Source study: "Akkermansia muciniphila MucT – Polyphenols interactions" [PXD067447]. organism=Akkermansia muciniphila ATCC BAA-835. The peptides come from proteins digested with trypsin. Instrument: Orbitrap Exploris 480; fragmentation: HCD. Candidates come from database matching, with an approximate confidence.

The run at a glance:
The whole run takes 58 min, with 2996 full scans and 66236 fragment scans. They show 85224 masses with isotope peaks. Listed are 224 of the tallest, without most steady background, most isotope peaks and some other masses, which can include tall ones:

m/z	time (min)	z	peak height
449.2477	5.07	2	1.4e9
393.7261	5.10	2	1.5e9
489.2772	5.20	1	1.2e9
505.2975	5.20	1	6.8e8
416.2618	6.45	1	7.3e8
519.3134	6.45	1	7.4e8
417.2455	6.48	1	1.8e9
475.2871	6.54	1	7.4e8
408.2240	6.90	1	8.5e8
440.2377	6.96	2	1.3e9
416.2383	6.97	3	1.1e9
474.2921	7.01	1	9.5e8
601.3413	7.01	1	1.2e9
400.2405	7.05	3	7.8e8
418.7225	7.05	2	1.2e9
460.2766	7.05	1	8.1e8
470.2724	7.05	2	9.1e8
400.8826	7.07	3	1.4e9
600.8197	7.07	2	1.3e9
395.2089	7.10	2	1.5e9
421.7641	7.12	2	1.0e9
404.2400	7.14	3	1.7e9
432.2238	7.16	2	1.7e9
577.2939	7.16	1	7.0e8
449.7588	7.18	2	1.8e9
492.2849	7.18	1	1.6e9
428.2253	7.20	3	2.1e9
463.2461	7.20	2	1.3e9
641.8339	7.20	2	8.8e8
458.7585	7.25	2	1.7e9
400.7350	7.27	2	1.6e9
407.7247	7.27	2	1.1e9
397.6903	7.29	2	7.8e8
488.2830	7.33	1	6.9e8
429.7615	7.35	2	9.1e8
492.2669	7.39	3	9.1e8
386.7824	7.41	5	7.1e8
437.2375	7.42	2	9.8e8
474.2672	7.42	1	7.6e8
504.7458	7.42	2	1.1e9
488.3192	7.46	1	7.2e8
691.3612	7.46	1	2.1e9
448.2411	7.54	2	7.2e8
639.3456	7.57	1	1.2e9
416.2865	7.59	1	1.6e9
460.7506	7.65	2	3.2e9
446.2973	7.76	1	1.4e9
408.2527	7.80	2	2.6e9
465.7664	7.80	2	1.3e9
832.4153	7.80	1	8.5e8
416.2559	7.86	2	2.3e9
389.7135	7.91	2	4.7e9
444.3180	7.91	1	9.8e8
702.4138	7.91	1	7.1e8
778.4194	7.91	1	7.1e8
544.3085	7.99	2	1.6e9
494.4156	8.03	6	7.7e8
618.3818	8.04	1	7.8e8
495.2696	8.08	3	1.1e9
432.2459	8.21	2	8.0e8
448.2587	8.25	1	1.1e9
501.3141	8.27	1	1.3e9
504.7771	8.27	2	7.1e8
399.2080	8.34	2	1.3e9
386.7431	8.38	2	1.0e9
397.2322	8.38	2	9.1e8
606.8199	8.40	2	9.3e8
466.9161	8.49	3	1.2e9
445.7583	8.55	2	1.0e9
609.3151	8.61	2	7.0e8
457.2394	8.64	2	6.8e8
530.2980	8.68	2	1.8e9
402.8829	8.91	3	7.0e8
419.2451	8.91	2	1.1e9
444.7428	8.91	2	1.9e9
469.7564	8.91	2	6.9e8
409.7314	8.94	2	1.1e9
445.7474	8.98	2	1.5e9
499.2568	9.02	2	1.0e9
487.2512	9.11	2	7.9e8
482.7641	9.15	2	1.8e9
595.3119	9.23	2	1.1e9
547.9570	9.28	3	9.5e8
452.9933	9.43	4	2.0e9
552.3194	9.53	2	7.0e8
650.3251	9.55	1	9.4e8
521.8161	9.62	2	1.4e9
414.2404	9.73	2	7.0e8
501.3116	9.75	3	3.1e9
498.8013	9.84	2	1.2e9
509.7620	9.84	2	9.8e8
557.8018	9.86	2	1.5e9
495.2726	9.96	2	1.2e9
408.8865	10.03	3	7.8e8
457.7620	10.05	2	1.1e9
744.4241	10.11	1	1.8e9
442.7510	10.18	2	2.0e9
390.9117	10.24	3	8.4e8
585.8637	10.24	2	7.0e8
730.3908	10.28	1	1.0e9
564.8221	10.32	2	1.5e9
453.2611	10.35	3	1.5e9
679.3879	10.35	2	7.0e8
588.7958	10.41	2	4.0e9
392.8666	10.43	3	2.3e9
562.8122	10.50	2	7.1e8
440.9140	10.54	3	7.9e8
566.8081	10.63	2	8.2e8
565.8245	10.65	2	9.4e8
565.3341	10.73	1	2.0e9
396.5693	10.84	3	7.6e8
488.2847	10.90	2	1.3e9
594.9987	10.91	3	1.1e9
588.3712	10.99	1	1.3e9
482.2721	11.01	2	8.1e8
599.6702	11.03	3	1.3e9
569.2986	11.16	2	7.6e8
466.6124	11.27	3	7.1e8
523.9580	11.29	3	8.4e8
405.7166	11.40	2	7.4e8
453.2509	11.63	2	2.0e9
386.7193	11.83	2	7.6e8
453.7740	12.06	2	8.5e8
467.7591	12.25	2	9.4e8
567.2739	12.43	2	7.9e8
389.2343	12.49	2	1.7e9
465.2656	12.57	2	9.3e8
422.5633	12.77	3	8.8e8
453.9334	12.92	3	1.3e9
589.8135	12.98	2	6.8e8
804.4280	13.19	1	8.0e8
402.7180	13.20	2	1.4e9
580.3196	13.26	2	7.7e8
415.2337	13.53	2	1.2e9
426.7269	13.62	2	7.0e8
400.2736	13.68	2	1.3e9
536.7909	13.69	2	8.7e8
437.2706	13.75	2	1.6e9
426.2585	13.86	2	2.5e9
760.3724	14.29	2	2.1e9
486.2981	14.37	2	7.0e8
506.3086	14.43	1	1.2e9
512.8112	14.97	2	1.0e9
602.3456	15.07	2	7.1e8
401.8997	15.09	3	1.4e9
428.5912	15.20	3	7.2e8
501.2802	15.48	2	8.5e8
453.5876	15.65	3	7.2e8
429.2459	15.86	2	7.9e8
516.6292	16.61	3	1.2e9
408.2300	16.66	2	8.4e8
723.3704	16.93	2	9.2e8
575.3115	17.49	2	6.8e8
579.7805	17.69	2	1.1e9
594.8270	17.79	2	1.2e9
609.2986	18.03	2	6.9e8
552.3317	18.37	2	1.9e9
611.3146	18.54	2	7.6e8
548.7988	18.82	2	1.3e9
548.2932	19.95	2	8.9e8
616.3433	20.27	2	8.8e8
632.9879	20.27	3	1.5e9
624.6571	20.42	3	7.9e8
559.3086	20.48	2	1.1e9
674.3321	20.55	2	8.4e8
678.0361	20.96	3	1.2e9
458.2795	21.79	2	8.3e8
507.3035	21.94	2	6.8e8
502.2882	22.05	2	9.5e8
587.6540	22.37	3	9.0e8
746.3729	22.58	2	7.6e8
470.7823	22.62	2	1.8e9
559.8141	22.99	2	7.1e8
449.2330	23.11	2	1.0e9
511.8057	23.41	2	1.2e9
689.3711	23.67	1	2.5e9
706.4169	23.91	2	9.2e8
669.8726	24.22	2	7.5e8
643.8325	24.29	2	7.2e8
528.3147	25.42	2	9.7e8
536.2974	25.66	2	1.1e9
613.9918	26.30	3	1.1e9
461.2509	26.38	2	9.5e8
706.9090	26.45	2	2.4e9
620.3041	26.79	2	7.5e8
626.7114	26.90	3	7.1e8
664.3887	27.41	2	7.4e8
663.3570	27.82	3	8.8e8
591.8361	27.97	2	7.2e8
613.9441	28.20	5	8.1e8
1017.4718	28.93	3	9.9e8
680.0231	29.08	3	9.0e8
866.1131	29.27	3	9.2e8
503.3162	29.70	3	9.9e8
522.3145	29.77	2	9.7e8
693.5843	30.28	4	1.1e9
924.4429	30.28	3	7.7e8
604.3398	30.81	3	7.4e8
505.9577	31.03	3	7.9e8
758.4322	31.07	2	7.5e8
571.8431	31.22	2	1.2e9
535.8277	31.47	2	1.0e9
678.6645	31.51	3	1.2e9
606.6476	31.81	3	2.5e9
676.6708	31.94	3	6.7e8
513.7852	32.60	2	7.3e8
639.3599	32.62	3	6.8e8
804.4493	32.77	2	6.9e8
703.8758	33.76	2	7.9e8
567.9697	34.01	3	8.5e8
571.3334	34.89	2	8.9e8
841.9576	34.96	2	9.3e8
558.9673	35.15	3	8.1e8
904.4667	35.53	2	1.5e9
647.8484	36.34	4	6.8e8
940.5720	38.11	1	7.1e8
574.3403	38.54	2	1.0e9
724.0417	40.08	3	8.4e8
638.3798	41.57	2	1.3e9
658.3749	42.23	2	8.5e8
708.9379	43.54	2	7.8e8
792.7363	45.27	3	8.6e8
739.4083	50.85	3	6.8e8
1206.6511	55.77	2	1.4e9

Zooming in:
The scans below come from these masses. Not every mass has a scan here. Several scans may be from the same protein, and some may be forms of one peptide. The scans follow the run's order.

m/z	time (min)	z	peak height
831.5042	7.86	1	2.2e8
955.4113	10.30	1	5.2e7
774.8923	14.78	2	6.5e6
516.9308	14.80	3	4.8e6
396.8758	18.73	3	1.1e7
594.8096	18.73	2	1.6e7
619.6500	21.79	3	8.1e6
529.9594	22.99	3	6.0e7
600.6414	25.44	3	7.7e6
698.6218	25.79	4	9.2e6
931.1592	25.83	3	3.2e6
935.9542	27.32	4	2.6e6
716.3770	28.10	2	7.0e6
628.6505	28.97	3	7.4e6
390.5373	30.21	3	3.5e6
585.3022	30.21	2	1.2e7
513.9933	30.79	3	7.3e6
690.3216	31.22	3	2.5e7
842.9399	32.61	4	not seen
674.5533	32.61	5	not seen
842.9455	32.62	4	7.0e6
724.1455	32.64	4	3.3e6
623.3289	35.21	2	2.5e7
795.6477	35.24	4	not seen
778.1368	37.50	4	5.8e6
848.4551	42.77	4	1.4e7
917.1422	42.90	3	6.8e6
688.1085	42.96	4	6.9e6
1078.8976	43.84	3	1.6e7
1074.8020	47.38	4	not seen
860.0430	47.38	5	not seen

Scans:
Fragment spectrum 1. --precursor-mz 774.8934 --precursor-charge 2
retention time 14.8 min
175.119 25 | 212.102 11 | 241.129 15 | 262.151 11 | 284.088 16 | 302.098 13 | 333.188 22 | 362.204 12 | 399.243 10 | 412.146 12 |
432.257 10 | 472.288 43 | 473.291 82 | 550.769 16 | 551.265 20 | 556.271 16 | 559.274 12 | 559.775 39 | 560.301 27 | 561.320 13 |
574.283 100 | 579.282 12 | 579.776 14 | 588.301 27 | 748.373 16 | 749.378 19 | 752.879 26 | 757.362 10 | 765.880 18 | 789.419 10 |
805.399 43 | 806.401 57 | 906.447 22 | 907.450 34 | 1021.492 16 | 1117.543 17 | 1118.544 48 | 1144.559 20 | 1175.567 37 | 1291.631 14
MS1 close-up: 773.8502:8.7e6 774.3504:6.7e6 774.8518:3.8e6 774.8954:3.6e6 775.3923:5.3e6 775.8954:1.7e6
Annotated peaks:
y(1) +R: 175.119
y(8): 789.419
y(11) +PEE: 1144.559
y(12) +F: 1291.631
y(4)-NH3: 399.243
b(2)-NH3: 241.129
prec-H2O^2: 765.880
Peptide call: TRFPEESQASVAAR
Confidence: 0.90
Source protein: Phosphoribosylglycinamide formyltransferase (purN, B2URM1)
Likely also present: EGDAGPNTGGMGAVASR (2+, m/z 773.85): y(2) 262.151, b(3) 302.098, y(3) 333.188, y(4) 432.257, y(8) 748.373, y(9) 805.399, y(10) 906.447, y(12) 1117.543

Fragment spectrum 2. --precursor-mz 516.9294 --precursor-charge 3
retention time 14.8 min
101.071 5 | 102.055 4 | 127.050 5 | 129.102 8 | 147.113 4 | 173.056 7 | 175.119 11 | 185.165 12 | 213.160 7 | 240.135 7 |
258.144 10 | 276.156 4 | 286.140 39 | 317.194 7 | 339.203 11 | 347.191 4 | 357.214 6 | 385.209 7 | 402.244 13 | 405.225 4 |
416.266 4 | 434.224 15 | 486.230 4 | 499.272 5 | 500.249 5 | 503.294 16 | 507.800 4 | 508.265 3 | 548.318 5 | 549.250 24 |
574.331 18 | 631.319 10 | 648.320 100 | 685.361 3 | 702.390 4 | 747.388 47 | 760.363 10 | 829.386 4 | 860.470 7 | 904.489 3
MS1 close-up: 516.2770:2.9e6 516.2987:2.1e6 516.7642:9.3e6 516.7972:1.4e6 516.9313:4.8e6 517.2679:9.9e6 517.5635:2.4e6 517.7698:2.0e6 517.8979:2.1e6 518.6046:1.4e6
Annotated peaks:
y(1) +R: 175.119
y(3) +AA: 317.194
y(4) +V: 416.266
y(5) +S: 503.294
y(6) +A: 574.331
y(7) +Q: 702.390
b(3) +TRF: 405.225
b(5) +PE: 631.319
b(6) +E: 760.363
y(7)-NH3: 685.361
b(7)-H2O: 829.386
immonium Q: 101.071
immonium E: 102.055
Peptide call: TRFPEESQASVAAR
Confidence: 0.99
Source protein: Phosphoribosylglycinamide formyltransferase (purN, B2URM1)
Likely also present: GDLVVDSAEK (2+, m/z 516.76): y(1) 147.113, b(2) 173.056, y(2) 276.156, b(3) 286.140, y(3) 347.191, b(4) 385.209, y(4) 434.224, y(5) 549.250, y(6) 648.320, y(7) 747.388, y(8) 860.470

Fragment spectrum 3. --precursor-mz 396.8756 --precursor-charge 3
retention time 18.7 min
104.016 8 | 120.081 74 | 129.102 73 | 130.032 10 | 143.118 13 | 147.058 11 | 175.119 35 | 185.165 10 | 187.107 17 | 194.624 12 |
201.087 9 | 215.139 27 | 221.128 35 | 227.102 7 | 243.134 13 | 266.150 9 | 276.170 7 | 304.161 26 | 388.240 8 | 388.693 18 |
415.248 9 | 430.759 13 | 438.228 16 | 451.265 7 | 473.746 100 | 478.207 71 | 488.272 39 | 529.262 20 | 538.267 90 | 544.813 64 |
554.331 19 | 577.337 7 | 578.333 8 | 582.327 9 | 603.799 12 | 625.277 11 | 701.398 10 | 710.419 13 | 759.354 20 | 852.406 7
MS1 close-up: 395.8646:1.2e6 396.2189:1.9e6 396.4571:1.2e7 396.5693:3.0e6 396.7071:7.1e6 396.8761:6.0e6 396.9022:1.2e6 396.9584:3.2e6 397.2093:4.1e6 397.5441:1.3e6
Annotated peaks:
y(1) +R: 175.119
y(3) +GR: 388.240
y(3)^2: 194.624
y(6)^2 +SWD: 388.693
y(7)^2 +V: 438.228
y(8)^2 +A: 473.746
y(9)^2 +E: 538.267
b(2) +IE: 243.134
y(6)-NH3: 759.354
y(9)-H2O^2: 529.262
a(2): 215.139
Peptide call: IEAVSWDGRR
Confidence: 0.99
Source protein: Putative lipoprotein (Amuc_2001, B2UP41)

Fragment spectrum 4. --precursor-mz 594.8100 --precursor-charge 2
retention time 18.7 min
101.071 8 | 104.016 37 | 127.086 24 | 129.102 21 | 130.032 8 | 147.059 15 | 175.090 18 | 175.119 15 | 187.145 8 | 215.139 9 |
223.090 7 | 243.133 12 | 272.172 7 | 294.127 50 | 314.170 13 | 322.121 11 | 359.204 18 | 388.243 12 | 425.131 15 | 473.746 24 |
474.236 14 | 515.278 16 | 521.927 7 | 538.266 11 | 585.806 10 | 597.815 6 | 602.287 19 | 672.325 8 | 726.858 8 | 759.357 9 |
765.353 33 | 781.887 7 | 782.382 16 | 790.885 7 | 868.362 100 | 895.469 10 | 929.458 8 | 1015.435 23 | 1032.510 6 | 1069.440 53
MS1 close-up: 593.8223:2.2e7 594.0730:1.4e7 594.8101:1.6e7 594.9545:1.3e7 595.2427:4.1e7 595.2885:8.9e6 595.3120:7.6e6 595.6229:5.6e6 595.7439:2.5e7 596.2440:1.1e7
The same neutral mass as scan 3, in a different charge state and at about the same time. The peaks in common include that scan's b(2), y(1), y(3), y(8)^2 and y(9)^2.
Annotated peaks:
y(1) +R: 175.119
y(3) +GR: 388.243
y(8)^2: 473.746
y(9)^2 +E: 538.266
b(2) +IE: 243.133
b(3) +A: 314.170
y(5)-NH3: 672.325
y(6)-NH3: 759.357
y(8)-NH3: 929.458
a(2): 215.139
prec-H2O^2: 585.806
Peptide call: IEAVSWDGRR
Confidence: 0.99
Source protein: Putative lipoprotein (Amuc_2001, B2UP41)

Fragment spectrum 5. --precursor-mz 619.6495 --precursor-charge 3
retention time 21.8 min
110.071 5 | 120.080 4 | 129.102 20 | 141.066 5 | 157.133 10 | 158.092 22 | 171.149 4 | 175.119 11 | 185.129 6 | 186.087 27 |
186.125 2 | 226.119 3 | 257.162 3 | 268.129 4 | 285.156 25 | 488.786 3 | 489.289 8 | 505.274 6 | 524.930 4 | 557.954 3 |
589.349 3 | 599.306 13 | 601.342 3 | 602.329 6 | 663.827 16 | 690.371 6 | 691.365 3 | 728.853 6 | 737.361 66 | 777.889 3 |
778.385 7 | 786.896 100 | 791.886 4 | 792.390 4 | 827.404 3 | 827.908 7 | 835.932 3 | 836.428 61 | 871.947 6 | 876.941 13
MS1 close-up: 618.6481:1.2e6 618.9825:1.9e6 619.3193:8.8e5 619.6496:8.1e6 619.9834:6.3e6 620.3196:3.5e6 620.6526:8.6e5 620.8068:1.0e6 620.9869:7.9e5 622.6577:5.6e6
Annotated peaks:
y(1) +R: 175.119
y(5): 690.371
y(9)^2: 599.306
y(10)^2 +E: 663.827
y(11)^2 +F: 737.361
y(12)^2 +V: 786.896
y(12)^3: 524.930
y(13)^2 +V: 836.428
y(13)^3: 557.954
y(14)^2 +A: 871.947
b(2) +NA: 186.087
b(3) +V: 285.156
y(11)-NH3^2: 728.853
y(12)-H2O^2: 777.889
y(12)-NH3^2: 778.385
y(13)-NH3^2: 827.908
b(3)-NH3: 268.129
a(2): 158.092
a(3): 257.162
immonium F: 120.080
Peptide call: NAVVFETYKDREMVR
Confidence: 0.99
Source protein: Putative lipoprotein (Amuc_2001, B2UP41)

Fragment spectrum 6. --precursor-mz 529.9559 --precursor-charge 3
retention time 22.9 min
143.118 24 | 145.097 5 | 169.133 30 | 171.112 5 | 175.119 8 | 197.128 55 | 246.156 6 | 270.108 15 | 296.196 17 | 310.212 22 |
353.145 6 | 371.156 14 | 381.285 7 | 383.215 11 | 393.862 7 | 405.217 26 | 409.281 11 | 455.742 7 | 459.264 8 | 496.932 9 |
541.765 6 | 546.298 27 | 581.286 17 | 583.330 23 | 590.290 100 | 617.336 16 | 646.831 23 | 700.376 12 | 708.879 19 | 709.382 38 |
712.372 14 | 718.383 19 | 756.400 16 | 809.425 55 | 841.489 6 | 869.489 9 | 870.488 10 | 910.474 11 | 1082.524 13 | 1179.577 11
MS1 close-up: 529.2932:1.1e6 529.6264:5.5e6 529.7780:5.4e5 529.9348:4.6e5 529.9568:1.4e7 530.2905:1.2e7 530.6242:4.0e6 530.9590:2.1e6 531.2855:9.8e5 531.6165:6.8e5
Annotated peaks:
y(1) +R: 175.119
y(2) +A: 246.156
y(3) +H: 383.215
y(5) +SL: 583.330
y(6) +E: 712.372
y(7) +P: 809.425
y(7)^2: 405.217
y(8) +T: 910.474
y(8)^2: 455.742
y(10) +GD: 1082.524
y(10)^2: 541.765
y(11) +P: 1179.577
y(11)^2: 590.290
y(12)^2 +L: 646.831
y(14)^3 +PV: 496.932
b(2) +VP: 197.128
b(3) +V: 296.196
b(4) +L: 409.281
y(11)-H2O^2: 581.286
a(2): 169.133
a(4): 381.285
internal PGD: 270.108
internal PVL: 310.212
internal PGDT: 371.156
Peptide call: VPVLPGDTPESLHAR
Confidence: 0.99
Source protein: Phosphoribosylglycinamide formyltransferase (purN, B2URM1)

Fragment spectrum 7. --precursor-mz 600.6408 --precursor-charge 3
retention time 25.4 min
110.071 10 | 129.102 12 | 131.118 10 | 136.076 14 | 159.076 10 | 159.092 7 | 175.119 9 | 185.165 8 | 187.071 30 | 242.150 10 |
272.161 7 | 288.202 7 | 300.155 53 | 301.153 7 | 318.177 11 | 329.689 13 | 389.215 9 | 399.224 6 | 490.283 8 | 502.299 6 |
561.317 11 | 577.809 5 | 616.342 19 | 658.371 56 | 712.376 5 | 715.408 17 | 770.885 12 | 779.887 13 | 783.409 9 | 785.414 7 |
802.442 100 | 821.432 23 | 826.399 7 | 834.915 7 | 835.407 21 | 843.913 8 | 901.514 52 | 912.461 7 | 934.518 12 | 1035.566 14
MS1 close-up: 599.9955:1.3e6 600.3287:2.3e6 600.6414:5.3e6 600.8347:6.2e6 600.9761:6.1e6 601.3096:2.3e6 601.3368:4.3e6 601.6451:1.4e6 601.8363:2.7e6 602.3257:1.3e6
Annotated peaks:
y(1) +R: 175.119
y(4) +MIA: 490.283
y(5) +A: 561.317
y(6) +P: 658.371
y(6)^2: 329.689
y(7) +Y: 821.432
y(8) +L: 934.518
y(9) +T: 1035.566
y(13)^2: 779.887
y(14)^2 +Q: 843.913
b(2) +IQ: 242.150
y(10)-H2O^2: 577.809
y(13)-H2O^2: 770.885
y(14)-H2O^2: 834.915
y(14)-NH3^2: 835.407
immonium H: 110.071
immonium Y: 136.076
Peptide call: IQEQEHTLYPAMIAR
Confidence: 0.99
Source protein: Phosphoribosylglycinamide formyltransferase (purN, B2URM1)
Likely also present: DALVSVNLANGK (2+, m/z 600.83): b(2) 187.071, b(3) 300.155, y(3) 318.177, y(4) 389.215, b(4) 399.224, y(5) 502.299, y(6) 616.342, y(7) 715.408, y(8) 802.442, y(9) 901.514

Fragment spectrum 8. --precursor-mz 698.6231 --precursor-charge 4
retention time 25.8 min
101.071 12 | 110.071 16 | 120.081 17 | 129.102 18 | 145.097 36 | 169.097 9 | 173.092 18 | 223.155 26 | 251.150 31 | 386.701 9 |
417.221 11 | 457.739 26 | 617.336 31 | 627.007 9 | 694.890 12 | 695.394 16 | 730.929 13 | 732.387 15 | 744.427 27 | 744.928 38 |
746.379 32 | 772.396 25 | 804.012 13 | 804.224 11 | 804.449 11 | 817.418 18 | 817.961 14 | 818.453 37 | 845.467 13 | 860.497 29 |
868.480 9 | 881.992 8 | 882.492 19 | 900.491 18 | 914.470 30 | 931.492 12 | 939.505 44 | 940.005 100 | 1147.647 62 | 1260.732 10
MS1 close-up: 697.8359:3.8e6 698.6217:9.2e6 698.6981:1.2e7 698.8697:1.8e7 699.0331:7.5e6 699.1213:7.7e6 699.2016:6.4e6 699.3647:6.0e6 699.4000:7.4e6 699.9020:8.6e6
Annotated peaks:
y(3) +NQR: 417.221
y(5) +SL: 617.336
y(6) +E: 746.379
y(7) +A: 817.418
y(8) +P: 914.470
y(8)^2: 457.739
b(11)^2: 694.890
b(12)^2 +V: 744.427
b(13)^2 +F: 817.961
b(14)^2 +Q: 881.992
b(15)^2 +D: 939.505
immonium Q: 101.071
immonium H: 110.071
immonium F: 120.081
b(11)^2+i: 695.394
b(12)^2+i: 744.928
Peptide call: KMRPLRPHIQMVFQDPAESLNQR
Confidence: 0.90
Source protein: Oligopeptide/dipeptide ABC transporter, ATPase subunit (Amuc_1851, B2UN54)

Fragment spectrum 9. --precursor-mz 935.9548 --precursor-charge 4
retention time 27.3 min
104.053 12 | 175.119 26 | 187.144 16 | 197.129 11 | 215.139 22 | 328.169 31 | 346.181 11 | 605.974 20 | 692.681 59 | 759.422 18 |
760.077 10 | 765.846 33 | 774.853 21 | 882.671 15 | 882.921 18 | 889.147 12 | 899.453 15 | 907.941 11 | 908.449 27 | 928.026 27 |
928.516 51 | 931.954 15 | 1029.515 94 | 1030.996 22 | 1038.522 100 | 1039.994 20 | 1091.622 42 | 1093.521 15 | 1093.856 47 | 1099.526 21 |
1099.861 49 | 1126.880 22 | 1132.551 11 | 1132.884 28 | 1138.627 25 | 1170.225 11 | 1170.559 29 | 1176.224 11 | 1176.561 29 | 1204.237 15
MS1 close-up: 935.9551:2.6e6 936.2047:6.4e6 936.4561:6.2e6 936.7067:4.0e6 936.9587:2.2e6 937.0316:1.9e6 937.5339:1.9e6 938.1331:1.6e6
Annotated peaks:
y(1) +R: 175.119
y(16)^2: 908.449
y(16)^3: 605.974
y(18)^2 +PY: 1038.522
y(18)^3: 692.681
y(30)^3: 1099.526
y(31)^3 +V: 1132.551
y(32)^3 +M: 1176.224
b(2) +IT: 215.139
b(3) +M: 346.181
y(16)-H2O^2: 899.453
y(18)-H2O^2: 1029.515
b(2)-H2O: 197.129
b(3)-H2O: 328.169
b(15)-H2O^2: 774.853
a(2): 187.144
immonium M: 104.053
y(30)^3+i: 1099.861
y(31)^3+i: 1132.884
y(32)^3+i: 1176.561
Peptide call: ITMVGTDSRDNSSTTVPYPEGSTRIEAVSWDGRR
Confidence: 0.60
Source protein: Putative lipoprotein (Amuc_2001, B2UP41), if the peptide is right

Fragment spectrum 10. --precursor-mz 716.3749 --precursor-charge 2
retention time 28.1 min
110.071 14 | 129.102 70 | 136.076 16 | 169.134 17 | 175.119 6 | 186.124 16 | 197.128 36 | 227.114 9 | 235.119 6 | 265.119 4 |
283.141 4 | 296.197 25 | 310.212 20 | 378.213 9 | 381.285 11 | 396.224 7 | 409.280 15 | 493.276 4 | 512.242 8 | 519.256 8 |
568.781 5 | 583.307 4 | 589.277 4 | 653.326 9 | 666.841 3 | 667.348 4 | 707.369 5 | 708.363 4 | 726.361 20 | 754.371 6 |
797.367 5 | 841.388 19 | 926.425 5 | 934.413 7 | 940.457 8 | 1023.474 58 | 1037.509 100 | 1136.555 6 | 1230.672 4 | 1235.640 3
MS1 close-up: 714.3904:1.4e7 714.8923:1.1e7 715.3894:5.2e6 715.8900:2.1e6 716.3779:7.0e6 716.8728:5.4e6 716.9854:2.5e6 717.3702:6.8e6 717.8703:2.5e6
Against scan 6, this peptide measures about 156.11 Da lighter. Shared peaks include scan 6's b(2), b(3) and b(4). Shifted by that mass, divided by the ion's charge: scan 6's y(7) to 653.326 (y(6) here), y(8) to 754.371 (y(7) here), y(10) to 926.425 (y(9) here), y(11) to 1023.474 (y(10) here), y(11)^2 to 512.242 (y(10)^2 here).
Annotated peaks:
y(2) +HA: 227.114
y(6): 653.326
y(7) +T: 754.371
y(9) +GD: 926.425
y(10) +P: 1023.474
y(10)^2: 512.242
y(11) +L: 1136.555
y(11)^2: 568.781
y(12) +V: 1235.640
y(13)^2 +P: 666.841
b(2) +VP: 197.128
b(3) +V: 296.197
b(4) +L: 409.280
a(2): 169.134
a(4): 381.285
prec-H2O^2: 707.369
internal PVL: 310.212
immonium H: 110.071
y(13)^2+i: 667.348
Peptide call: VPVLPGDTPESLHA
Confidence: 0.99
Source protein: Phosphoribosylglycinamide formyltransferase (purN, B2URM1)

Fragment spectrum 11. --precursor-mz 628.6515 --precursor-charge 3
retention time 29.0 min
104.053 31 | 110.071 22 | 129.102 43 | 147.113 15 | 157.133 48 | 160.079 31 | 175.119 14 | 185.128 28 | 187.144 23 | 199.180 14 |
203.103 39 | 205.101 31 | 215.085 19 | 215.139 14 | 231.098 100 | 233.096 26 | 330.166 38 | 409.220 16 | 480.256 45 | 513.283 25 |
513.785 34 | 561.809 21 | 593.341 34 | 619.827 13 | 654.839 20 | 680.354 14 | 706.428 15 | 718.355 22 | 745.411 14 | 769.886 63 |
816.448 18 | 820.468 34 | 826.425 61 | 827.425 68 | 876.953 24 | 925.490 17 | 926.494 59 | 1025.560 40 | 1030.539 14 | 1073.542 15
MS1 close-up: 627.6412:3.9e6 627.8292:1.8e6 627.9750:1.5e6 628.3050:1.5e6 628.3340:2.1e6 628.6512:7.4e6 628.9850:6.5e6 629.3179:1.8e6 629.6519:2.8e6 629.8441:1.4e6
Annotated peaks:
y(1) +R: 175.119
y(3) +YA: 409.220
y(4) +A: 480.256
y(5) +I: 593.341
y(6) +L: 706.428
y(7) +N: 820.468
y(9)^2 +C[+71.0371]K: 561.809
y(11)^2 +AD: 654.839
y(13)^2 +TE: 769.886
y(14)^2 +I: 826.425
y(15)^2 +T: 876.953
b(2) +MT: 233.096
b(2)-H2O: 215.085
a(2): 205.101
immonium M: 104.053
Peptide call: MTITEADC[+71.0371]KNLIAYAR
Confidence: 0.75
Source protein: Putative lipoprotein (Amuc_2001, B2UP41), if the peptide is right

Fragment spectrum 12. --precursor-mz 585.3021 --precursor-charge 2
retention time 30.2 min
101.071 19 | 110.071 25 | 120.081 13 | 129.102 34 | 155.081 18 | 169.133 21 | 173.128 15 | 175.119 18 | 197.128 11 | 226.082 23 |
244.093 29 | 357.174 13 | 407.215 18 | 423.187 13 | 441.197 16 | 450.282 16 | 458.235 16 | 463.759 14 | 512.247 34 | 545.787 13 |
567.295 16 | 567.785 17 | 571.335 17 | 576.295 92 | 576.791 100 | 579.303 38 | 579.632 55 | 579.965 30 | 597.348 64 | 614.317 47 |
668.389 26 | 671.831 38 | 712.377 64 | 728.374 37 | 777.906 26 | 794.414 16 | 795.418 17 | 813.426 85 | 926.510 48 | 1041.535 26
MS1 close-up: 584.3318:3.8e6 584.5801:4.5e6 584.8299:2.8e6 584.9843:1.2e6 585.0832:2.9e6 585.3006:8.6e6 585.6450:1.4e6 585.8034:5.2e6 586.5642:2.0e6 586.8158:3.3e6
Annotated peaks:
y(3) +FRK: 450.282
y(4) +F: 597.348
y(5) +D: 712.377
y(6) +T: 813.426
y(6)^2: 407.215
y(7) +L: 926.510
y(7)^2: 463.759
y(8) +D: 1041.535
b(2) +QD: 244.093
b(3) +L: 357.174
b(8)^2: 512.247
y(1)-H2O: 129.102
y(6)-H2O: 795.418
b(2)-H2O: 226.082
b(4)-NH3: 441.197
a(1): 101.071
prec-H2O^2: 576.295
prec-NH3^2: 576.791
immonium F: 120.081
Peptide call: QDLTDFFRK
Confidence: 0.99
Source protein: Putative lipoprotein (Amuc_2001, B2UP41)

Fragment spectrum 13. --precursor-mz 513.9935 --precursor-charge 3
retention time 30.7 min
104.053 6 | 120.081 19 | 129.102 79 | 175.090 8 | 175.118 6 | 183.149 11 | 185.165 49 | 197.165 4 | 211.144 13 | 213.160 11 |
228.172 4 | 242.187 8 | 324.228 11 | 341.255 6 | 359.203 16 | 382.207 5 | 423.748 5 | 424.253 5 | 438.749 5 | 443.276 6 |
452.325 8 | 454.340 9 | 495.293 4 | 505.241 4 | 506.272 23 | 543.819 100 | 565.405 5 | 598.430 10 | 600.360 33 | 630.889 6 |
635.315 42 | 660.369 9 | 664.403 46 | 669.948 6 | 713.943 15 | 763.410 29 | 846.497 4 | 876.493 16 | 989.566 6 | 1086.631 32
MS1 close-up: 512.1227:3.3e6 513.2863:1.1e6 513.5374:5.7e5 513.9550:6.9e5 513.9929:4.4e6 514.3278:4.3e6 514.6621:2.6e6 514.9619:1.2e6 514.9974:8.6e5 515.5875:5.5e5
Annotated peaks:
y(1) +R: 175.118
y(3) +PS: 359.203
y(4) +F: 506.272
y(5) +E: 635.315
y(6) +K: 763.410
y(6)^2: 382.207
y(7) +L: 876.493
y(7)^2: 438.749
y(8)^2 +L: 495.293
y(9) +P: 1086.631
y(9)^2: 543.819
y(10)^2 +L: 600.360
y(11)^2 +K: 664.403
y(11)^3: 443.276
y(12)^2 +V: 713.943
b(2) +LV: 213.160
b(3) +K: 341.255
b(4) +L: 454.340
b(3)-NH3: 324.228
a(2): 185.165
internal LP-CO: 183.149
internal LP: 211.144
internal VK: 228.172
internal KL: 242.187
internal KLPL: 452.325
immonium F: 120.081
Peptide call: LVKLPLLKEFPSR
Confidence: 0.99
Source protein: Phosphoribosylglycinamide formyltransferase (purN, B2URM1)

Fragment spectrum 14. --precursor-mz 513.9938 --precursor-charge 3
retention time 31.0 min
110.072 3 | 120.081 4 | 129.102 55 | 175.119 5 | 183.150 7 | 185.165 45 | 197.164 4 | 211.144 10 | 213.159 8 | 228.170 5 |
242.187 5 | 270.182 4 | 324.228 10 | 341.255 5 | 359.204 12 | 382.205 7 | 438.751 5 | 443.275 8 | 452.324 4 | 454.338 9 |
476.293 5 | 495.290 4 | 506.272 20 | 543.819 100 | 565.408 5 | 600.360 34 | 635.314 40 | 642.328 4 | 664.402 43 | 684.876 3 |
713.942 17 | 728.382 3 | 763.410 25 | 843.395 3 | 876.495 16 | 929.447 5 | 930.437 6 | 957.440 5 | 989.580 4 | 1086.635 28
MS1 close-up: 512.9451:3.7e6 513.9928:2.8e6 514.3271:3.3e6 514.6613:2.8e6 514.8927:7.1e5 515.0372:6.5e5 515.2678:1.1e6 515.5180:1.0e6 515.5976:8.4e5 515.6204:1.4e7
The same precursor as scan 13 and at about the same time. Recurring here: scan 13's y(7)^2, y(8)^2, y(9), y(9)^2, y(10)^2, y(11)^2, y(11)^3 and y(12)^2.
Annotated peaks:
y(1) +R: 175.119
y(3) +PS: 359.204
y(4) +F: 506.272
y(5) +E: 635.314
y(6) +K: 763.410
y(6)^2: 382.205
y(7) +L: 876.495
y(7)^2: 438.751
y(8) +L: 989.580
y(8)^2: 495.290
y(9) +P: 1086.635
y(9)^2: 543.819
y(10)^2 +L: 600.360
y(11)^2 +K: 664.402
y(11)^3: 443.275
y(12)^2 +V: 713.942
b(2) +LV: 213.159
b(3) +K: 341.255
b(4) +L: 454.338
b(3)-NH3: 324.228
a(2): 185.165
internal LP-CO: 183.150
internal LP: 211.144
internal VK: 228.170
internal KL: 242.187
internal KLPL: 452.324
immonium F: 120.081
Peptide call: LVKLPLLKEFPSR
Confidence: 0.99
Source protein: Phosphoribosylglycinamide formyltransferase (purN, B2URM1)

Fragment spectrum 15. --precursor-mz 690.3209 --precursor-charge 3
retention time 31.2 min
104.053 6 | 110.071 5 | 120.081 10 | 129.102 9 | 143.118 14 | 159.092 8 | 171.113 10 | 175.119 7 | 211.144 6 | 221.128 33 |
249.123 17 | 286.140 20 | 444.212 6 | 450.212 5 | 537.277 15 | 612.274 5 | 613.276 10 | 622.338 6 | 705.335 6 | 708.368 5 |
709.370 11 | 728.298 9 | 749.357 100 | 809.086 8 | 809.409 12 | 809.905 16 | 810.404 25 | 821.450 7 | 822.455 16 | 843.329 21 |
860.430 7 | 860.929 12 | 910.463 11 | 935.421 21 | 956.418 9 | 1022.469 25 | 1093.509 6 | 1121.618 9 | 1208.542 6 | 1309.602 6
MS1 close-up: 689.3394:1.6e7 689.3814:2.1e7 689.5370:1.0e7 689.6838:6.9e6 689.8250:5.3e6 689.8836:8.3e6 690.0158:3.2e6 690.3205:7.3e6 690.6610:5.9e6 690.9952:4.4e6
Annotated peaks:
y(1) +R: 175.119
y(4) +TCA: 450.212
y(5) +Y: 613.276
y(6) +D: 728.298
y(7) +D: 843.329
y(8) +L: 956.418
immonium M: 104.053
Peptide call: TGMLKPIDQELDDYTCAR
Confidence: 0.90
Source protein: Putative lipoprotein (Amuc_2001, B2UP41)

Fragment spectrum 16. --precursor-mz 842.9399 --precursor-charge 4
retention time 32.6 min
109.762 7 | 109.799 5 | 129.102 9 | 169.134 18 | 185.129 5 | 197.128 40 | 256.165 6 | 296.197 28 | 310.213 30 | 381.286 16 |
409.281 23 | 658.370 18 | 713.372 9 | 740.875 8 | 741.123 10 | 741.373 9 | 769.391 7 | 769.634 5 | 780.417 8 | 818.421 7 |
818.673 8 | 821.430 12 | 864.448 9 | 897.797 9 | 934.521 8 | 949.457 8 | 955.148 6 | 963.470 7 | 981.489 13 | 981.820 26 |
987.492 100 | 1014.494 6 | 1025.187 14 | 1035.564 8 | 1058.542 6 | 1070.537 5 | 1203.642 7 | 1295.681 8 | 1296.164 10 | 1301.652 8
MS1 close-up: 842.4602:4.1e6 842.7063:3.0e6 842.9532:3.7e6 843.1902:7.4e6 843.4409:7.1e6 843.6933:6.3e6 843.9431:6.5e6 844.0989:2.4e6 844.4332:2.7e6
Against scan 7, this peptide measures about 1568.83 Da heavier. The peaks in common include scan 7's y(6), y(7), y(8) and y(9).
Annotated peaks:
y(6): 658.370
y(7) +Y: 821.430
y(8) +L: 934.521
y(9) +T: 1035.564
y(11) +EH: 1301.652
y(22)^2: 1295.681
y(23)^3 +T: 897.797
y(25)^3 +GD: 955.148
y(26)^3 +P: 987.492
y(27)^3 +L: 1025.187
b(2) +VP: 197.128
b(3) +V: 296.197
b(4) +L: 409.281
a(2): 169.134
a(4): 381.286
internal IA: 185.129
internal PVL: 310.213
Peptide call: VPVLPGDTPESLHARIQEQEHTLYPAMIAR
Confidence: 0.90
Source protein: Phosphoribosylglycinamide formyltransferase (purN, B2URM1)

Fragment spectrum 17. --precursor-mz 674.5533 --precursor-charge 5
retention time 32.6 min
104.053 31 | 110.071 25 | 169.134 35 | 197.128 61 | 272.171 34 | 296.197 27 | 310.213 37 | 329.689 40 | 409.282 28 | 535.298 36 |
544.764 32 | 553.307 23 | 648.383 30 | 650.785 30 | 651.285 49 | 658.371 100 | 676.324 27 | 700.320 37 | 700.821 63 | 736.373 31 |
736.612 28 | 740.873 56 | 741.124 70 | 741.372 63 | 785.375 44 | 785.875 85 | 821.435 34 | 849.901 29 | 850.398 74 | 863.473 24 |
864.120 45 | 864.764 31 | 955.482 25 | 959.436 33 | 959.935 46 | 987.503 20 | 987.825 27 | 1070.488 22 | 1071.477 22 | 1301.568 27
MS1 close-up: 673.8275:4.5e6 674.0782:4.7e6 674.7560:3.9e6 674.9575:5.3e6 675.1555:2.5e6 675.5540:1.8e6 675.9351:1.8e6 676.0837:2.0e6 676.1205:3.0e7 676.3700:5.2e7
Same neutral mass as scan 16, at another charge and at about the same time. Recurring here: that scan's b(2), b(3), b(4), y(6), y(7) and y(26)^3.
Annotated peaks:
y(6): 658.371
y(6)^2: 329.689
y(7) +Y: 821.435
y(22)^3: 864.120
y(26)^3: 987.503
b(2) +VP: 197.128
b(3) +V: 296.197
b(4) +L: 409.282
a(2): 169.134
internal PVL: 310.213
immonium M: 104.053
immonium H: 110.071
Peptide call: VPVLPGDTPESLHARIQEQEHTLYPAMIAR
Confidence: 0.60
Source protein: Phosphoribosylglycinamide formyltransferase (purN, B2URM1), if the peptide is right
Likely also present: LVHNALQSMEGIVTESEEGDSRYK (4+, m/z 673.83): b(5) 535.298, y(4) 553.307, b(6) 648.383, b(8) 863.473

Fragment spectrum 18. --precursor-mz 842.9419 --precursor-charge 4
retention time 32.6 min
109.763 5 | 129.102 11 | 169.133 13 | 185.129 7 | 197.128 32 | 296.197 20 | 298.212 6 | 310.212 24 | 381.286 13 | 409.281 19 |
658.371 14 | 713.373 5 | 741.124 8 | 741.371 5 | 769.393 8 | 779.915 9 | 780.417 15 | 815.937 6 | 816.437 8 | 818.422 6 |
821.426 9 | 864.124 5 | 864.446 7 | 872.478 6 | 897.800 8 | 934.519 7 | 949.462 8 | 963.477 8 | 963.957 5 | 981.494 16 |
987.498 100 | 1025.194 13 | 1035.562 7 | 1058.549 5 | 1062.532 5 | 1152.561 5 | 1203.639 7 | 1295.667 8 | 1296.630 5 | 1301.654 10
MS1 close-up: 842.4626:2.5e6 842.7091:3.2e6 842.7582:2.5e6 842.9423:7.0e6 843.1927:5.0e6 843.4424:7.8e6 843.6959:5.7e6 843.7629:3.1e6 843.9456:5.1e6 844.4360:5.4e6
Same precursor as scan 16 and at about the same time. The peaks in common include that scan's y(7), y(8), y(9), y(11), y(22)^2, y(23)^3, y(26)^3 and y(27)^3.
Annotated peaks:
y(6): 658.371
y(7) +Y: 821.426
y(8) +L: 934.519
y(9) +T: 1035.562
y(11) +EH: 1301.654
y(22)^2: 1295.667
y(22)^3: 864.124
y(23)^3 +T: 897.800
y(26)^3 +PGD: 987.498
y(27)^3 +L: 1025.194
b(2) +VP: 197.128
b(3) +V: 296.197
b(4) +L: 409.281
a(2): 169.133
a(4): 381.286
internal IA: 185.129
internal PVL: 310.212
Peptide call: VPVLPGDTPESLHARIQEQEHTLYPAMIAR
Confidence: 0.90
Source protein: Phosphoribosylglycinamide formyltransferase (purN, B2URM1)

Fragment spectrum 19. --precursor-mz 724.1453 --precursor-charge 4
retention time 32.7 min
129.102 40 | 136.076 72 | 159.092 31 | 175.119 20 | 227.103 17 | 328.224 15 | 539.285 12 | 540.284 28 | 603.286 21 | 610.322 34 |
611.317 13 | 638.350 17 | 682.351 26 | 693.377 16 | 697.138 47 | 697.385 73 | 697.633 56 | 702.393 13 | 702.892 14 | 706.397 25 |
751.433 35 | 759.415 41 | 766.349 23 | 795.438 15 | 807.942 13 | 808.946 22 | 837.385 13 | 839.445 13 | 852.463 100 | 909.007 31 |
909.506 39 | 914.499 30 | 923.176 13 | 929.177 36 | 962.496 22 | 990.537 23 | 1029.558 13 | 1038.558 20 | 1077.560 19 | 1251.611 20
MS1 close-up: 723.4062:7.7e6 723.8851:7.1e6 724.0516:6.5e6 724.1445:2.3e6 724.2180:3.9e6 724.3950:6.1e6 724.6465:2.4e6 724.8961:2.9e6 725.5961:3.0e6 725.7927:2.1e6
Annotated peaks:
y(1) +R: 175.119
y(12)^2: 702.393
y(13)^2 +N: 759.415
y(14)^2 +V: 808.946
y(15)^2 +S: 852.463
y(16)^2 +I: 909.007
y(17)^2 +Y: 990.537
b(5): 539.285
b(6) +V: 638.350
b(7) +I: 751.433
b(8) +Y: 914.499
b(9) +Y: 1077.560
immonium Y: 136.076
y(12)^2+i: 702.892
y(16)^2+i: 909.506
Peptide call: KPESPVIYYISVNSAEAYKNRLPVR
Confidence: 0.90
Source protein: Putative lipoprotein (Amuc_2001, B2UP41)
Likely also present: GETDEFLKPGIFAYGNEQR (3+, m/z 724.35): y(5) 603.286, y(6) 766.349, y(7) 837.385, y(11) 1251.611

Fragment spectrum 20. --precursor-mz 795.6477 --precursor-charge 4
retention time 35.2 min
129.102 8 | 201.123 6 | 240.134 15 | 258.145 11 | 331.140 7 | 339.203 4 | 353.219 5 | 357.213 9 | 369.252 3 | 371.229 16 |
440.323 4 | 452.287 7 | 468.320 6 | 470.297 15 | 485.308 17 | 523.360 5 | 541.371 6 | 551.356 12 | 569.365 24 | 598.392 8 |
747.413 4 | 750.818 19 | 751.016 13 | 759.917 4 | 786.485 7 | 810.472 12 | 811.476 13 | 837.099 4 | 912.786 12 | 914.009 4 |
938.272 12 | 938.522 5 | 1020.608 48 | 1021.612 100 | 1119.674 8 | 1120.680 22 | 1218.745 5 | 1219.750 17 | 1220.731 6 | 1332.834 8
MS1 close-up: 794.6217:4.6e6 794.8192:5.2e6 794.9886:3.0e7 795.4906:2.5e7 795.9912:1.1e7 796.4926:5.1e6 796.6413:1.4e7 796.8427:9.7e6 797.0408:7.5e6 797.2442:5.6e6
Annotated peaks: none made
Peptide call: none found

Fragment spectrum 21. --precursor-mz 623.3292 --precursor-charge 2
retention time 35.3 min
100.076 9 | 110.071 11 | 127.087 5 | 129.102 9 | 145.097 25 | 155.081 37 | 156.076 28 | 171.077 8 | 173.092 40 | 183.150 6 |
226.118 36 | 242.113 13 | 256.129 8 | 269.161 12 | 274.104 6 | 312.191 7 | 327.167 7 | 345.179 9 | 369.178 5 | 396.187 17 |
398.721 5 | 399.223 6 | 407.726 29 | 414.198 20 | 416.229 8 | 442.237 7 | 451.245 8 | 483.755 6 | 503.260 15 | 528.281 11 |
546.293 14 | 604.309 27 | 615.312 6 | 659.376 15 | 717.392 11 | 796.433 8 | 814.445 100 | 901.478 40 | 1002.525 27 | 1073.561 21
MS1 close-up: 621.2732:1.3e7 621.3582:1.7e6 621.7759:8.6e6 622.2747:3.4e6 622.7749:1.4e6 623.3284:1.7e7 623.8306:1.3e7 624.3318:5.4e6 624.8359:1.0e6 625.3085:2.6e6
Annotated peaks:
y(1) +H: 156.076
y(2) +L: 269.161
y(3) +F: 416.229
y(4) +S: 503.260
y(5) +T: 604.309
y(6) +L: 717.392
y(7) +P: 814.445
y(7)^2: 407.726
y(8) +S: 901.478
y(8)^2: 451.245
y(9) +T: 1002.525
y(10) +A: 1073.561
b(2) +AT: 173.092
b(4) +AT: 345.179
y(7)-H2O: 796.433
y(7)-H2O^2: 398.721
y(8)-H2O^2: 442.237
y(10)-H2O^2: 528.281
b(2)-H2O: 155.081
b(3)-H2O: 226.118
b(4)-H2O: 327.167
b(5)-H2O: 414.198
a(2): 145.097
internal PLT: 312.191
internal TSPL: 399.223
internal PLTSF: 546.293
internal PLTSFL: 659.376
immonium H: 110.071
Peptide call: ATATSPLTSFLH
Confidence: 0.99
Source protein: Thiazole synthase (thiG, B2UQ18)

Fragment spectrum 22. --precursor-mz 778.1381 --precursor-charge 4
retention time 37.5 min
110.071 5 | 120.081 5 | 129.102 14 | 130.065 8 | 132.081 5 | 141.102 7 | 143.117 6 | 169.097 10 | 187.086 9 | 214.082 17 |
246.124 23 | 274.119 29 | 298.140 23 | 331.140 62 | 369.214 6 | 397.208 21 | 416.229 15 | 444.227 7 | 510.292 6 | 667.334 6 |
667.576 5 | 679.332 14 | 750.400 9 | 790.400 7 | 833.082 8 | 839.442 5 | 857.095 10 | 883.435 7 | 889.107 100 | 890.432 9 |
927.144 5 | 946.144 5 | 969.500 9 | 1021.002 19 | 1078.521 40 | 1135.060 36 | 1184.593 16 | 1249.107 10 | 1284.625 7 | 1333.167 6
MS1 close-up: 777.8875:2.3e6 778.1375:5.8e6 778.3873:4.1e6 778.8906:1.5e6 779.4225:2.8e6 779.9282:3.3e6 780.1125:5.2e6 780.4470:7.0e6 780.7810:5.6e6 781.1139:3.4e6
Annotated peaks:
y(18)^2: 969.500
y(19)^2 +C: 1021.002
y(20)^2 +D: 1078.521
y(21)^2 +I: 1135.060
y(22)^2 +V: 1184.593
y(23)^2 +E: 1249.107
y(23)^3: 833.082
y(24)^2 +A: 1284.625
y(25)^2 +P: 1333.167
y(25)^3: 889.107
b(2) +SW: 274.119
b(3) +G: 331.140
b(4) +I: 444.227
a(2): 246.124
a(4): 416.229
internal PA-CO: 141.102
internal PA: 169.097
internal PAE: 298.140
internal PAEV: 397.208
internal PAEVI: 510.292
immonium F: 120.081
Peptide call: SWGIPAEVIDCGGFKTRFPEESQASVAAR picked at isotope +1
Confidence: 0.90
Source protein: Phosphoribosylglycinamide formyltransferase (purN, B2URM1)

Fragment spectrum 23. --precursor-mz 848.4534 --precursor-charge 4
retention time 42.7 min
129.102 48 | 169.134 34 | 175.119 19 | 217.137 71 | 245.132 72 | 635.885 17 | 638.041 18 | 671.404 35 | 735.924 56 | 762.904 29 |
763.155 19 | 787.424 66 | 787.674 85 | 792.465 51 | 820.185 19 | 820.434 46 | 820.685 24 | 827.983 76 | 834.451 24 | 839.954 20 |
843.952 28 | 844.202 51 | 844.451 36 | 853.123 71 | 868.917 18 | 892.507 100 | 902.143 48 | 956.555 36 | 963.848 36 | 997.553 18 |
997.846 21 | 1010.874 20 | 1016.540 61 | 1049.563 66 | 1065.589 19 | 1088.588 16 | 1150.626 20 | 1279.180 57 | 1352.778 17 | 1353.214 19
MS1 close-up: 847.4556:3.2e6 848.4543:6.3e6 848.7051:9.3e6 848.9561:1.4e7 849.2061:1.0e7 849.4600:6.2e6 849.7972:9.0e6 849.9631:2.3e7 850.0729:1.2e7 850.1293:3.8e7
Annotated peaks:
y(1) +R: 175.119
y(12)^2: 635.885
y(13)^2 +A: 671.404
y(14)^2 +E: 735.924
y(15)^2 +L: 792.465
y(16)^2 +A: 827.983
y(17)^2 +E: 892.507
y(18)^2 +K: 956.555
y(18)^3: 638.041
y(20)^2 +SM: 1065.589
y(24)^2: 1279.180
y(24)^3: 853.123
y(25)^3 +F: 902.143
y(27)^3 +GK: 963.848
y(29)^3 +GT: 1016.540
y(30)^3 +V: 1049.563
y(30)^4: 787.424
y(31)^4 +M: 820.185
b(2) +LM: 245.132
b(8): 834.451
b(16)^2: 868.917
a(2): 217.137
prec-H2O^4: 843.952
prec-NH3^4: 844.202
y(30)^4+i: 787.674
y(31)^4+i: 820.434
y(31)^4+2i: 820.685
prec-NH3^4+i: 844.451
Peptide call: LMVGTGKFPSNESMKEALEASGAQIVTVALRR
Confidence: 0.90
Source protein: Thiazole synthase (thiG, B2UQ18)

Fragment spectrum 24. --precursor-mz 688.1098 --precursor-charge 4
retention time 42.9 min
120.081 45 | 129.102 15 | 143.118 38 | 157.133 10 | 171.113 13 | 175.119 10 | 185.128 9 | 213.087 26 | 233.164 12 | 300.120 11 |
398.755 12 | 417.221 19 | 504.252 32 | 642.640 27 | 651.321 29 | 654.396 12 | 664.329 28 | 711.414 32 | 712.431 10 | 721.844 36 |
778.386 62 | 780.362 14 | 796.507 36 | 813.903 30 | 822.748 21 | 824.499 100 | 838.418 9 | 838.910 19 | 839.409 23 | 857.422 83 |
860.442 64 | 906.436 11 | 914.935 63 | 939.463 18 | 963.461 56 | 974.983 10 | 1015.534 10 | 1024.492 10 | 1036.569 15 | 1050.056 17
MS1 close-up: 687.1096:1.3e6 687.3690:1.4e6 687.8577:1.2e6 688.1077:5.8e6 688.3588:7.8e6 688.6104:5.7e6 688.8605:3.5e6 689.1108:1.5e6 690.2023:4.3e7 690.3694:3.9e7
Annotated peaks:
y(1) +R: 175.119
y(4) +GGQ: 417.221
y(5) +S: 504.252
y(6) +F: 651.321
y(7) +E: 780.362
y(9) +PF: 1024.492
y(11)^2 +RF: 664.329
y(12)^2 +D: 721.844
y(13)^2 +I: 778.386
y(14)^2 +A: 813.903
y(15)^2 +S: 857.422
y(16)^2 +D: 914.935
y(17)^2 +P: 963.461
y(17)^3: 642.640
y(22)^3: 822.748
y(23)^3 +L: 860.442
b(2) +GL: 171.113
b(6): 654.396
b(7) +G: 711.414
b(8) +L: 824.499
b(10) +PD: 1036.569
b(19)^2: 1050.056
a(2): 143.118
a(8): 796.507
internal AI-CO: 157.133
internal AI: 185.128
internal PD: 213.087
internal PDS: 300.120
immonium F: 120.081
Peptide call: GLLDRVGLPDSAIDRFPFEFSGGQR
Confidence: 0.99
Source protein: Oligopeptide/dipeptide ABC transporter, ATPase subunit (Amuc_1851, B2UN54)

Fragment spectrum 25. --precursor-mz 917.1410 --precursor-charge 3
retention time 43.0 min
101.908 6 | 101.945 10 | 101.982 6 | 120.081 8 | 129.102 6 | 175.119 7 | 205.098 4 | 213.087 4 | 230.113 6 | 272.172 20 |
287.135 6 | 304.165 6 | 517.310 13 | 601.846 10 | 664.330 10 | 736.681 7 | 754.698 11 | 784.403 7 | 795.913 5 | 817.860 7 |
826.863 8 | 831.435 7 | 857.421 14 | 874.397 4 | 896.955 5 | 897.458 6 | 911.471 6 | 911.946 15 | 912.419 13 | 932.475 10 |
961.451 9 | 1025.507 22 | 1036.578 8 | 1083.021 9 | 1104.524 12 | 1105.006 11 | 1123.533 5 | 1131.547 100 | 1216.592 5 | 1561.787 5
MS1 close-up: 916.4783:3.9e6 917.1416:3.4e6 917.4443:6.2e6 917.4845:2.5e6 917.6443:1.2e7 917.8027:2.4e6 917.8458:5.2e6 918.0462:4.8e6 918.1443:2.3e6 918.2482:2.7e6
The same neutral mass as scan 24, in a different charge state and at about the same time. The peaks in common include scan 24's b(10), y(1), y(11)^2 and y(15)^2.
Annotated peaks:
y(1) +R: 175.119
y(11)^2: 664.330
y(15)^2: 857.421
b(10): 1036.578
prec-NH3^3: 911.471
immonium F: 120.081
Peptide call: GLLDRVGLPDSAIDRFPFEFSGGQR
Confidence: 0.60
Source protein: Oligopeptide/dipeptide ABC transporter, ATPase subunit (Amuc_1851, B2UN54), if the peptide is right

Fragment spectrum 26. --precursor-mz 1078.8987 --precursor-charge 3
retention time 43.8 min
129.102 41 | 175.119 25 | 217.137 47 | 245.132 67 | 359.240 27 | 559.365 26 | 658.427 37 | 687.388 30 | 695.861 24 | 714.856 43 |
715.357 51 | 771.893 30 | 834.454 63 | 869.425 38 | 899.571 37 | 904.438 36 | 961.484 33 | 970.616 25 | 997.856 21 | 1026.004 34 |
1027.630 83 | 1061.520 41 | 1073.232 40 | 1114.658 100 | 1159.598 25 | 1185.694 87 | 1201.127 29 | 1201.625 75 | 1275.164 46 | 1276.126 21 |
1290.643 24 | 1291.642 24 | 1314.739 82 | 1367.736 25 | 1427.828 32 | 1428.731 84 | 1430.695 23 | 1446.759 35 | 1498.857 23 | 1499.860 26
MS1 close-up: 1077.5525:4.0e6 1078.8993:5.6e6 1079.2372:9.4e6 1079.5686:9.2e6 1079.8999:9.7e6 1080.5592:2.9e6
Relative to scan 23, the neutral mass is about 156.11 Da lighter. Recurring here: scan 23's b(2), b(8) and y(1). Moved by the same mass, divided by the ion's charge: scan 23's y(24)^2 to 1201.127 (y(23)^2 here).
Annotated peaks:
y(1) +R: 175.119
y(3) +AL: 359.240
y(5) +TV: 559.365
y(6) +V: 658.427
y(8) +QI: 899.571
y(9) +A: 970.616
y(10) +G: 1027.630
y(11) +S: 1114.658
y(12) +A: 1185.694
y(13) +E: 1314.739
y(14) +L: 1427.828
y(15) +A: 1498.857
y(23)^2: 1201.127
b(2) +LM: 245.132
b(7): 687.388
b(8) +F: 834.454
b(17)^2: 904.438
a(2): 217.137
prec-NH3^3: 1073.232
y(23)^2+i: 1201.625
y(15)+i: 1499.860
Peptide call: LMVGTGKFPSNESMKEALEASGAQIVTVALR
Confidence: 0.99
Source protein: Thiazole synthase (thiG, B2UQ18)

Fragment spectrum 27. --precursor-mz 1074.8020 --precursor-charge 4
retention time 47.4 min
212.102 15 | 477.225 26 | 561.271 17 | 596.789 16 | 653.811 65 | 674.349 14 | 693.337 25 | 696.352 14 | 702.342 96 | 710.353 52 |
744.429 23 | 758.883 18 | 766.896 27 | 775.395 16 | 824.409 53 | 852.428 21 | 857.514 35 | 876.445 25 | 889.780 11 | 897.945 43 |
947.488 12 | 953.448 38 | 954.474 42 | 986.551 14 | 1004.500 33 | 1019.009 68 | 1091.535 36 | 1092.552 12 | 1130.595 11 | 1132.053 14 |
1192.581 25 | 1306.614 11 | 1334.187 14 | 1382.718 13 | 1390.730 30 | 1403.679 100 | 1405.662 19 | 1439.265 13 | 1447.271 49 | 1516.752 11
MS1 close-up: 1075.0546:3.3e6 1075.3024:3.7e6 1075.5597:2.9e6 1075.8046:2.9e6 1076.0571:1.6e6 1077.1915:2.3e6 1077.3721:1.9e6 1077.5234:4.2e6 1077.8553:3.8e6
Annotated peaks:
y(6): 674.349
y(7) +T: 775.395
y(8) +T: 876.445
y(9) +A: 947.488
y(10) +G: 1004.500
y(11) +S: 1091.535
y(14) +PNT: 1403.679
y(14)^2: 702.342
y(15) +L: 1516.752
y(15)^2: 758.883
y(21)^2: 1130.595
y(25)^2: 1382.718
y(26)^2 +L: 1439.265
b(9): 953.448
b(9)^2: 477.225
b(11)^2 +PA: 561.271
b(12) +A: 1192.581
b(12)^2: 596.789
b(13) +N: 1306.614
b(13)^2: 653.811
b(14)^2 +I: 710.353
b(15)^2 +L: 766.896
b(16)^2 +D: 824.409
b(17)^2 +F: 897.945
b(18)^2 +I: 954.474
b(19)^2 +E: 1019.009
b(21)^2 +PE: 1132.053
b(24)^2 +KYL: 1334.187
b(24)^3: 889.780
b(25)^2 +L: 1390.730
b(26)^2 +L: 1447.271
y(14)-H2O^2: 693.337
internal PN: 212.102
internal PEKYLL: 744.429
Peptide call: RADLTGSHDPAANILDFIEPEKYLLLPNTSGATTAEEAVR
Confidence: 0.99
Source protein: Thiazole synthase (thiG, B2UQ18)

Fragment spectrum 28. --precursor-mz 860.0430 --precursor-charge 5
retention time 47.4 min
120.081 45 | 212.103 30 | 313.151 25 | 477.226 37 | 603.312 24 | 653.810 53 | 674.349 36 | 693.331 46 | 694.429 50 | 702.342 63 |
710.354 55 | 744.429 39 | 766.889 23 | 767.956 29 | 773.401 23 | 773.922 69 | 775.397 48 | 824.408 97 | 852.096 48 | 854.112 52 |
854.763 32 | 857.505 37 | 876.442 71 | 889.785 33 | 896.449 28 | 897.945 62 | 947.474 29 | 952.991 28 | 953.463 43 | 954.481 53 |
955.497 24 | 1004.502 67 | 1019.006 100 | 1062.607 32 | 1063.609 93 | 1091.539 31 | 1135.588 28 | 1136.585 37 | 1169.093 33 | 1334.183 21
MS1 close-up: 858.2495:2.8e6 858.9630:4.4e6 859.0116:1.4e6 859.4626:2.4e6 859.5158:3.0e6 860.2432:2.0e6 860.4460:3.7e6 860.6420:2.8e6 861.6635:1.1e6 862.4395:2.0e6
The same neutral mass as scan 27, in a different charge state and at about the same time. Recurring here: that scan's b(24)^3, y(6), y(7), y(8), y(9), y(10), y(11) and y(14)^2.
Annotated peaks:
y(5): 603.312
y(6) +A: 674.349
y(7) +T: 775.397
y(8) +T: 876.442
y(9) +A: 947.474
y(10) +G: 1004.502
y(11) +S: 1091.539
y(14)^2 +PNT: 702.342
b(9)^2: 477.226
b(13)^2: 653.810
b(14)^2 +I: 710.354
b(15)^2 +L: 766.889
b(16)^2 +D: 824.408
b(17)^2 +F: 897.945
b(18)^2 +I: 954.481
b(19)^2 +E: 1019.006
b(23)^3: 852.096
b(24)^2 +L: 1334.183
b(24)^3: 889.785
y(14)-H2O^2: 693.331
internal PN: 212.103
internal PNT: 313.151
internal PEKYLL: 744.429
immonium F: 120.081
Peptide call: RADLTGSHDPAANILDFIEPEKYLLLPNTSGATTAEEAVR
Confidence: 0.90
Source protein: Thiazole synthase (thiG, B2UQ18)

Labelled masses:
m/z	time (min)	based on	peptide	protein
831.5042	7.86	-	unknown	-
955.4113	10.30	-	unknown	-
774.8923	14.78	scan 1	TRFPEESQASVAAR	purN
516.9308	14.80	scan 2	TRFPEESQASVAAR	purN
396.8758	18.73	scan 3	IEAVSWDGRR	Putative lipoprotein (B2UP41)
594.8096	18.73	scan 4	IEAVSWDGRR	Putative lipoprotein (B2UP41)
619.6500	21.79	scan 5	NAVVFETYKDREMVR	Putative lipoprotein (B2UP41)
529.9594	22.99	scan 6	VPVLPGDTPESLHAR	purN
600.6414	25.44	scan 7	IQEQEHTLYPAMIAR	purN
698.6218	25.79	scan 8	KMRPLRPHIQMVFQDPAESLNQR	Oligopeptide/dipeptide ABC transporter, ATPase subunit (B2UN54)
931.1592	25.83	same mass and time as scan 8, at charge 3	KMRPLRPHIQMVFQDPAESLNQR	Oligopeptide/dipeptide ABC transporter, ATPase subunit (B2UN54)
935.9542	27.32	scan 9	ITMVGTDSRDNSSTTVPYPEGSTRIEAVSWDGRR (uncertain)	Putative lipoprotein (B2UP41), if the peptide is right
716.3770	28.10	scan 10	VPVLPGDTPESLHA	purN
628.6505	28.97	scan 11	MTITEADC[+71.0371]KNLIAYAR (uncertain)	Putative lipoprotein (B2UP41), if the peptide is right
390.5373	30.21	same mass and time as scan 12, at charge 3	QDLTDFFRK	Putative lipoprotein (B2UP41)
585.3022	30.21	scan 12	QDLTDFFRK	Putative lipoprotein (B2UP41)
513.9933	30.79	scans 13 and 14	LVKLPLLKEFPSR	purN
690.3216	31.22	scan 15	TGMLKPIDQELDDYTCAR	Putative lipoprotein (B2UP41)
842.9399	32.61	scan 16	VPVLPGDTPESLHARIQEQEHTLYPAMIAR	purN
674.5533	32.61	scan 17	VPVLPGDTPESLHARIQEQEHTLYPAMIAR (uncertain)	purN, if the peptide is right
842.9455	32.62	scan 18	VPVLPGDTPESLHARIQEQEHTLYPAMIAR	purN
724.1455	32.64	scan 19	KPESPVIYYISVNSAEAYKNRLPVR	Putative lipoprotein (B2UP41)
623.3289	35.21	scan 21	ATATSPLTSFLH	thiG
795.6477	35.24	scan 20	unknown	-
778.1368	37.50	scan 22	SWGIPAEVIDCGGFKTRFPEESQASVAAR picked at isotope +1	purN
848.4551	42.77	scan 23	LMVGTGKFPSNESMKEALEASGAQIVTVALRR	thiG
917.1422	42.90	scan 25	GLLDRVGLPDSAIDRFPFEFSGGQR (uncertain)	Oligopeptide/dipeptide ABC transporter, ATPase subunit (B2UN54), if the peptide is right
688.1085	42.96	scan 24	GLLDRVGLPDSAIDRFPFEFSGGQR	Oligopeptide/dipeptide ABC transporter, ATPase subunit (B2UN54)
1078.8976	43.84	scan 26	LMVGTGKFPSNESMKEALEASGAQIVTVALR	thiG
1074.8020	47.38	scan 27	RADLTGSHDPAANILDFIEPEKYLLLPNTSGATTAEEAVR	thiG
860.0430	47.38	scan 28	RADLTGSHDPAANILDFIEPEKYLLLPNTSGATTAEEAVR	thiG

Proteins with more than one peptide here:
- Scans 1, 2, 6, 7, 10, 13, 14, 16, 18 and 22: 7 peptides of Phosphoribosylglycinamide formyltransferase (purN, B2URM1). These scans cover residues 52-80, 97-109 and 160-189 of its 195 residues. Scan 17 may belong here too.
- Scans 3, 4, 5, 12, 15 and 19: 5 peptides of Putative lipoprotein (Amuc_2001, B2UP41). These scans cover residues 528-554, 574-598, 621-635 and 660-669 of its 679 residues. Scans 9 and 11 may belong here too.
- Scans 8 and 24: 2 peptides of Oligopeptide/dipeptide ABC transporter, ATPase subunit (Amuc_1851, B2UN54). These scans cover residues 87-109 and 137-161 of its 335 residues. Scan 25 may belong here too.
- Scans 21, 23, 26, 27 and 28: 4 peptides of Thiazole synthase (thiG, B2UQ18). These scans cover residues 17-87 and 249-260 of its 260 residues.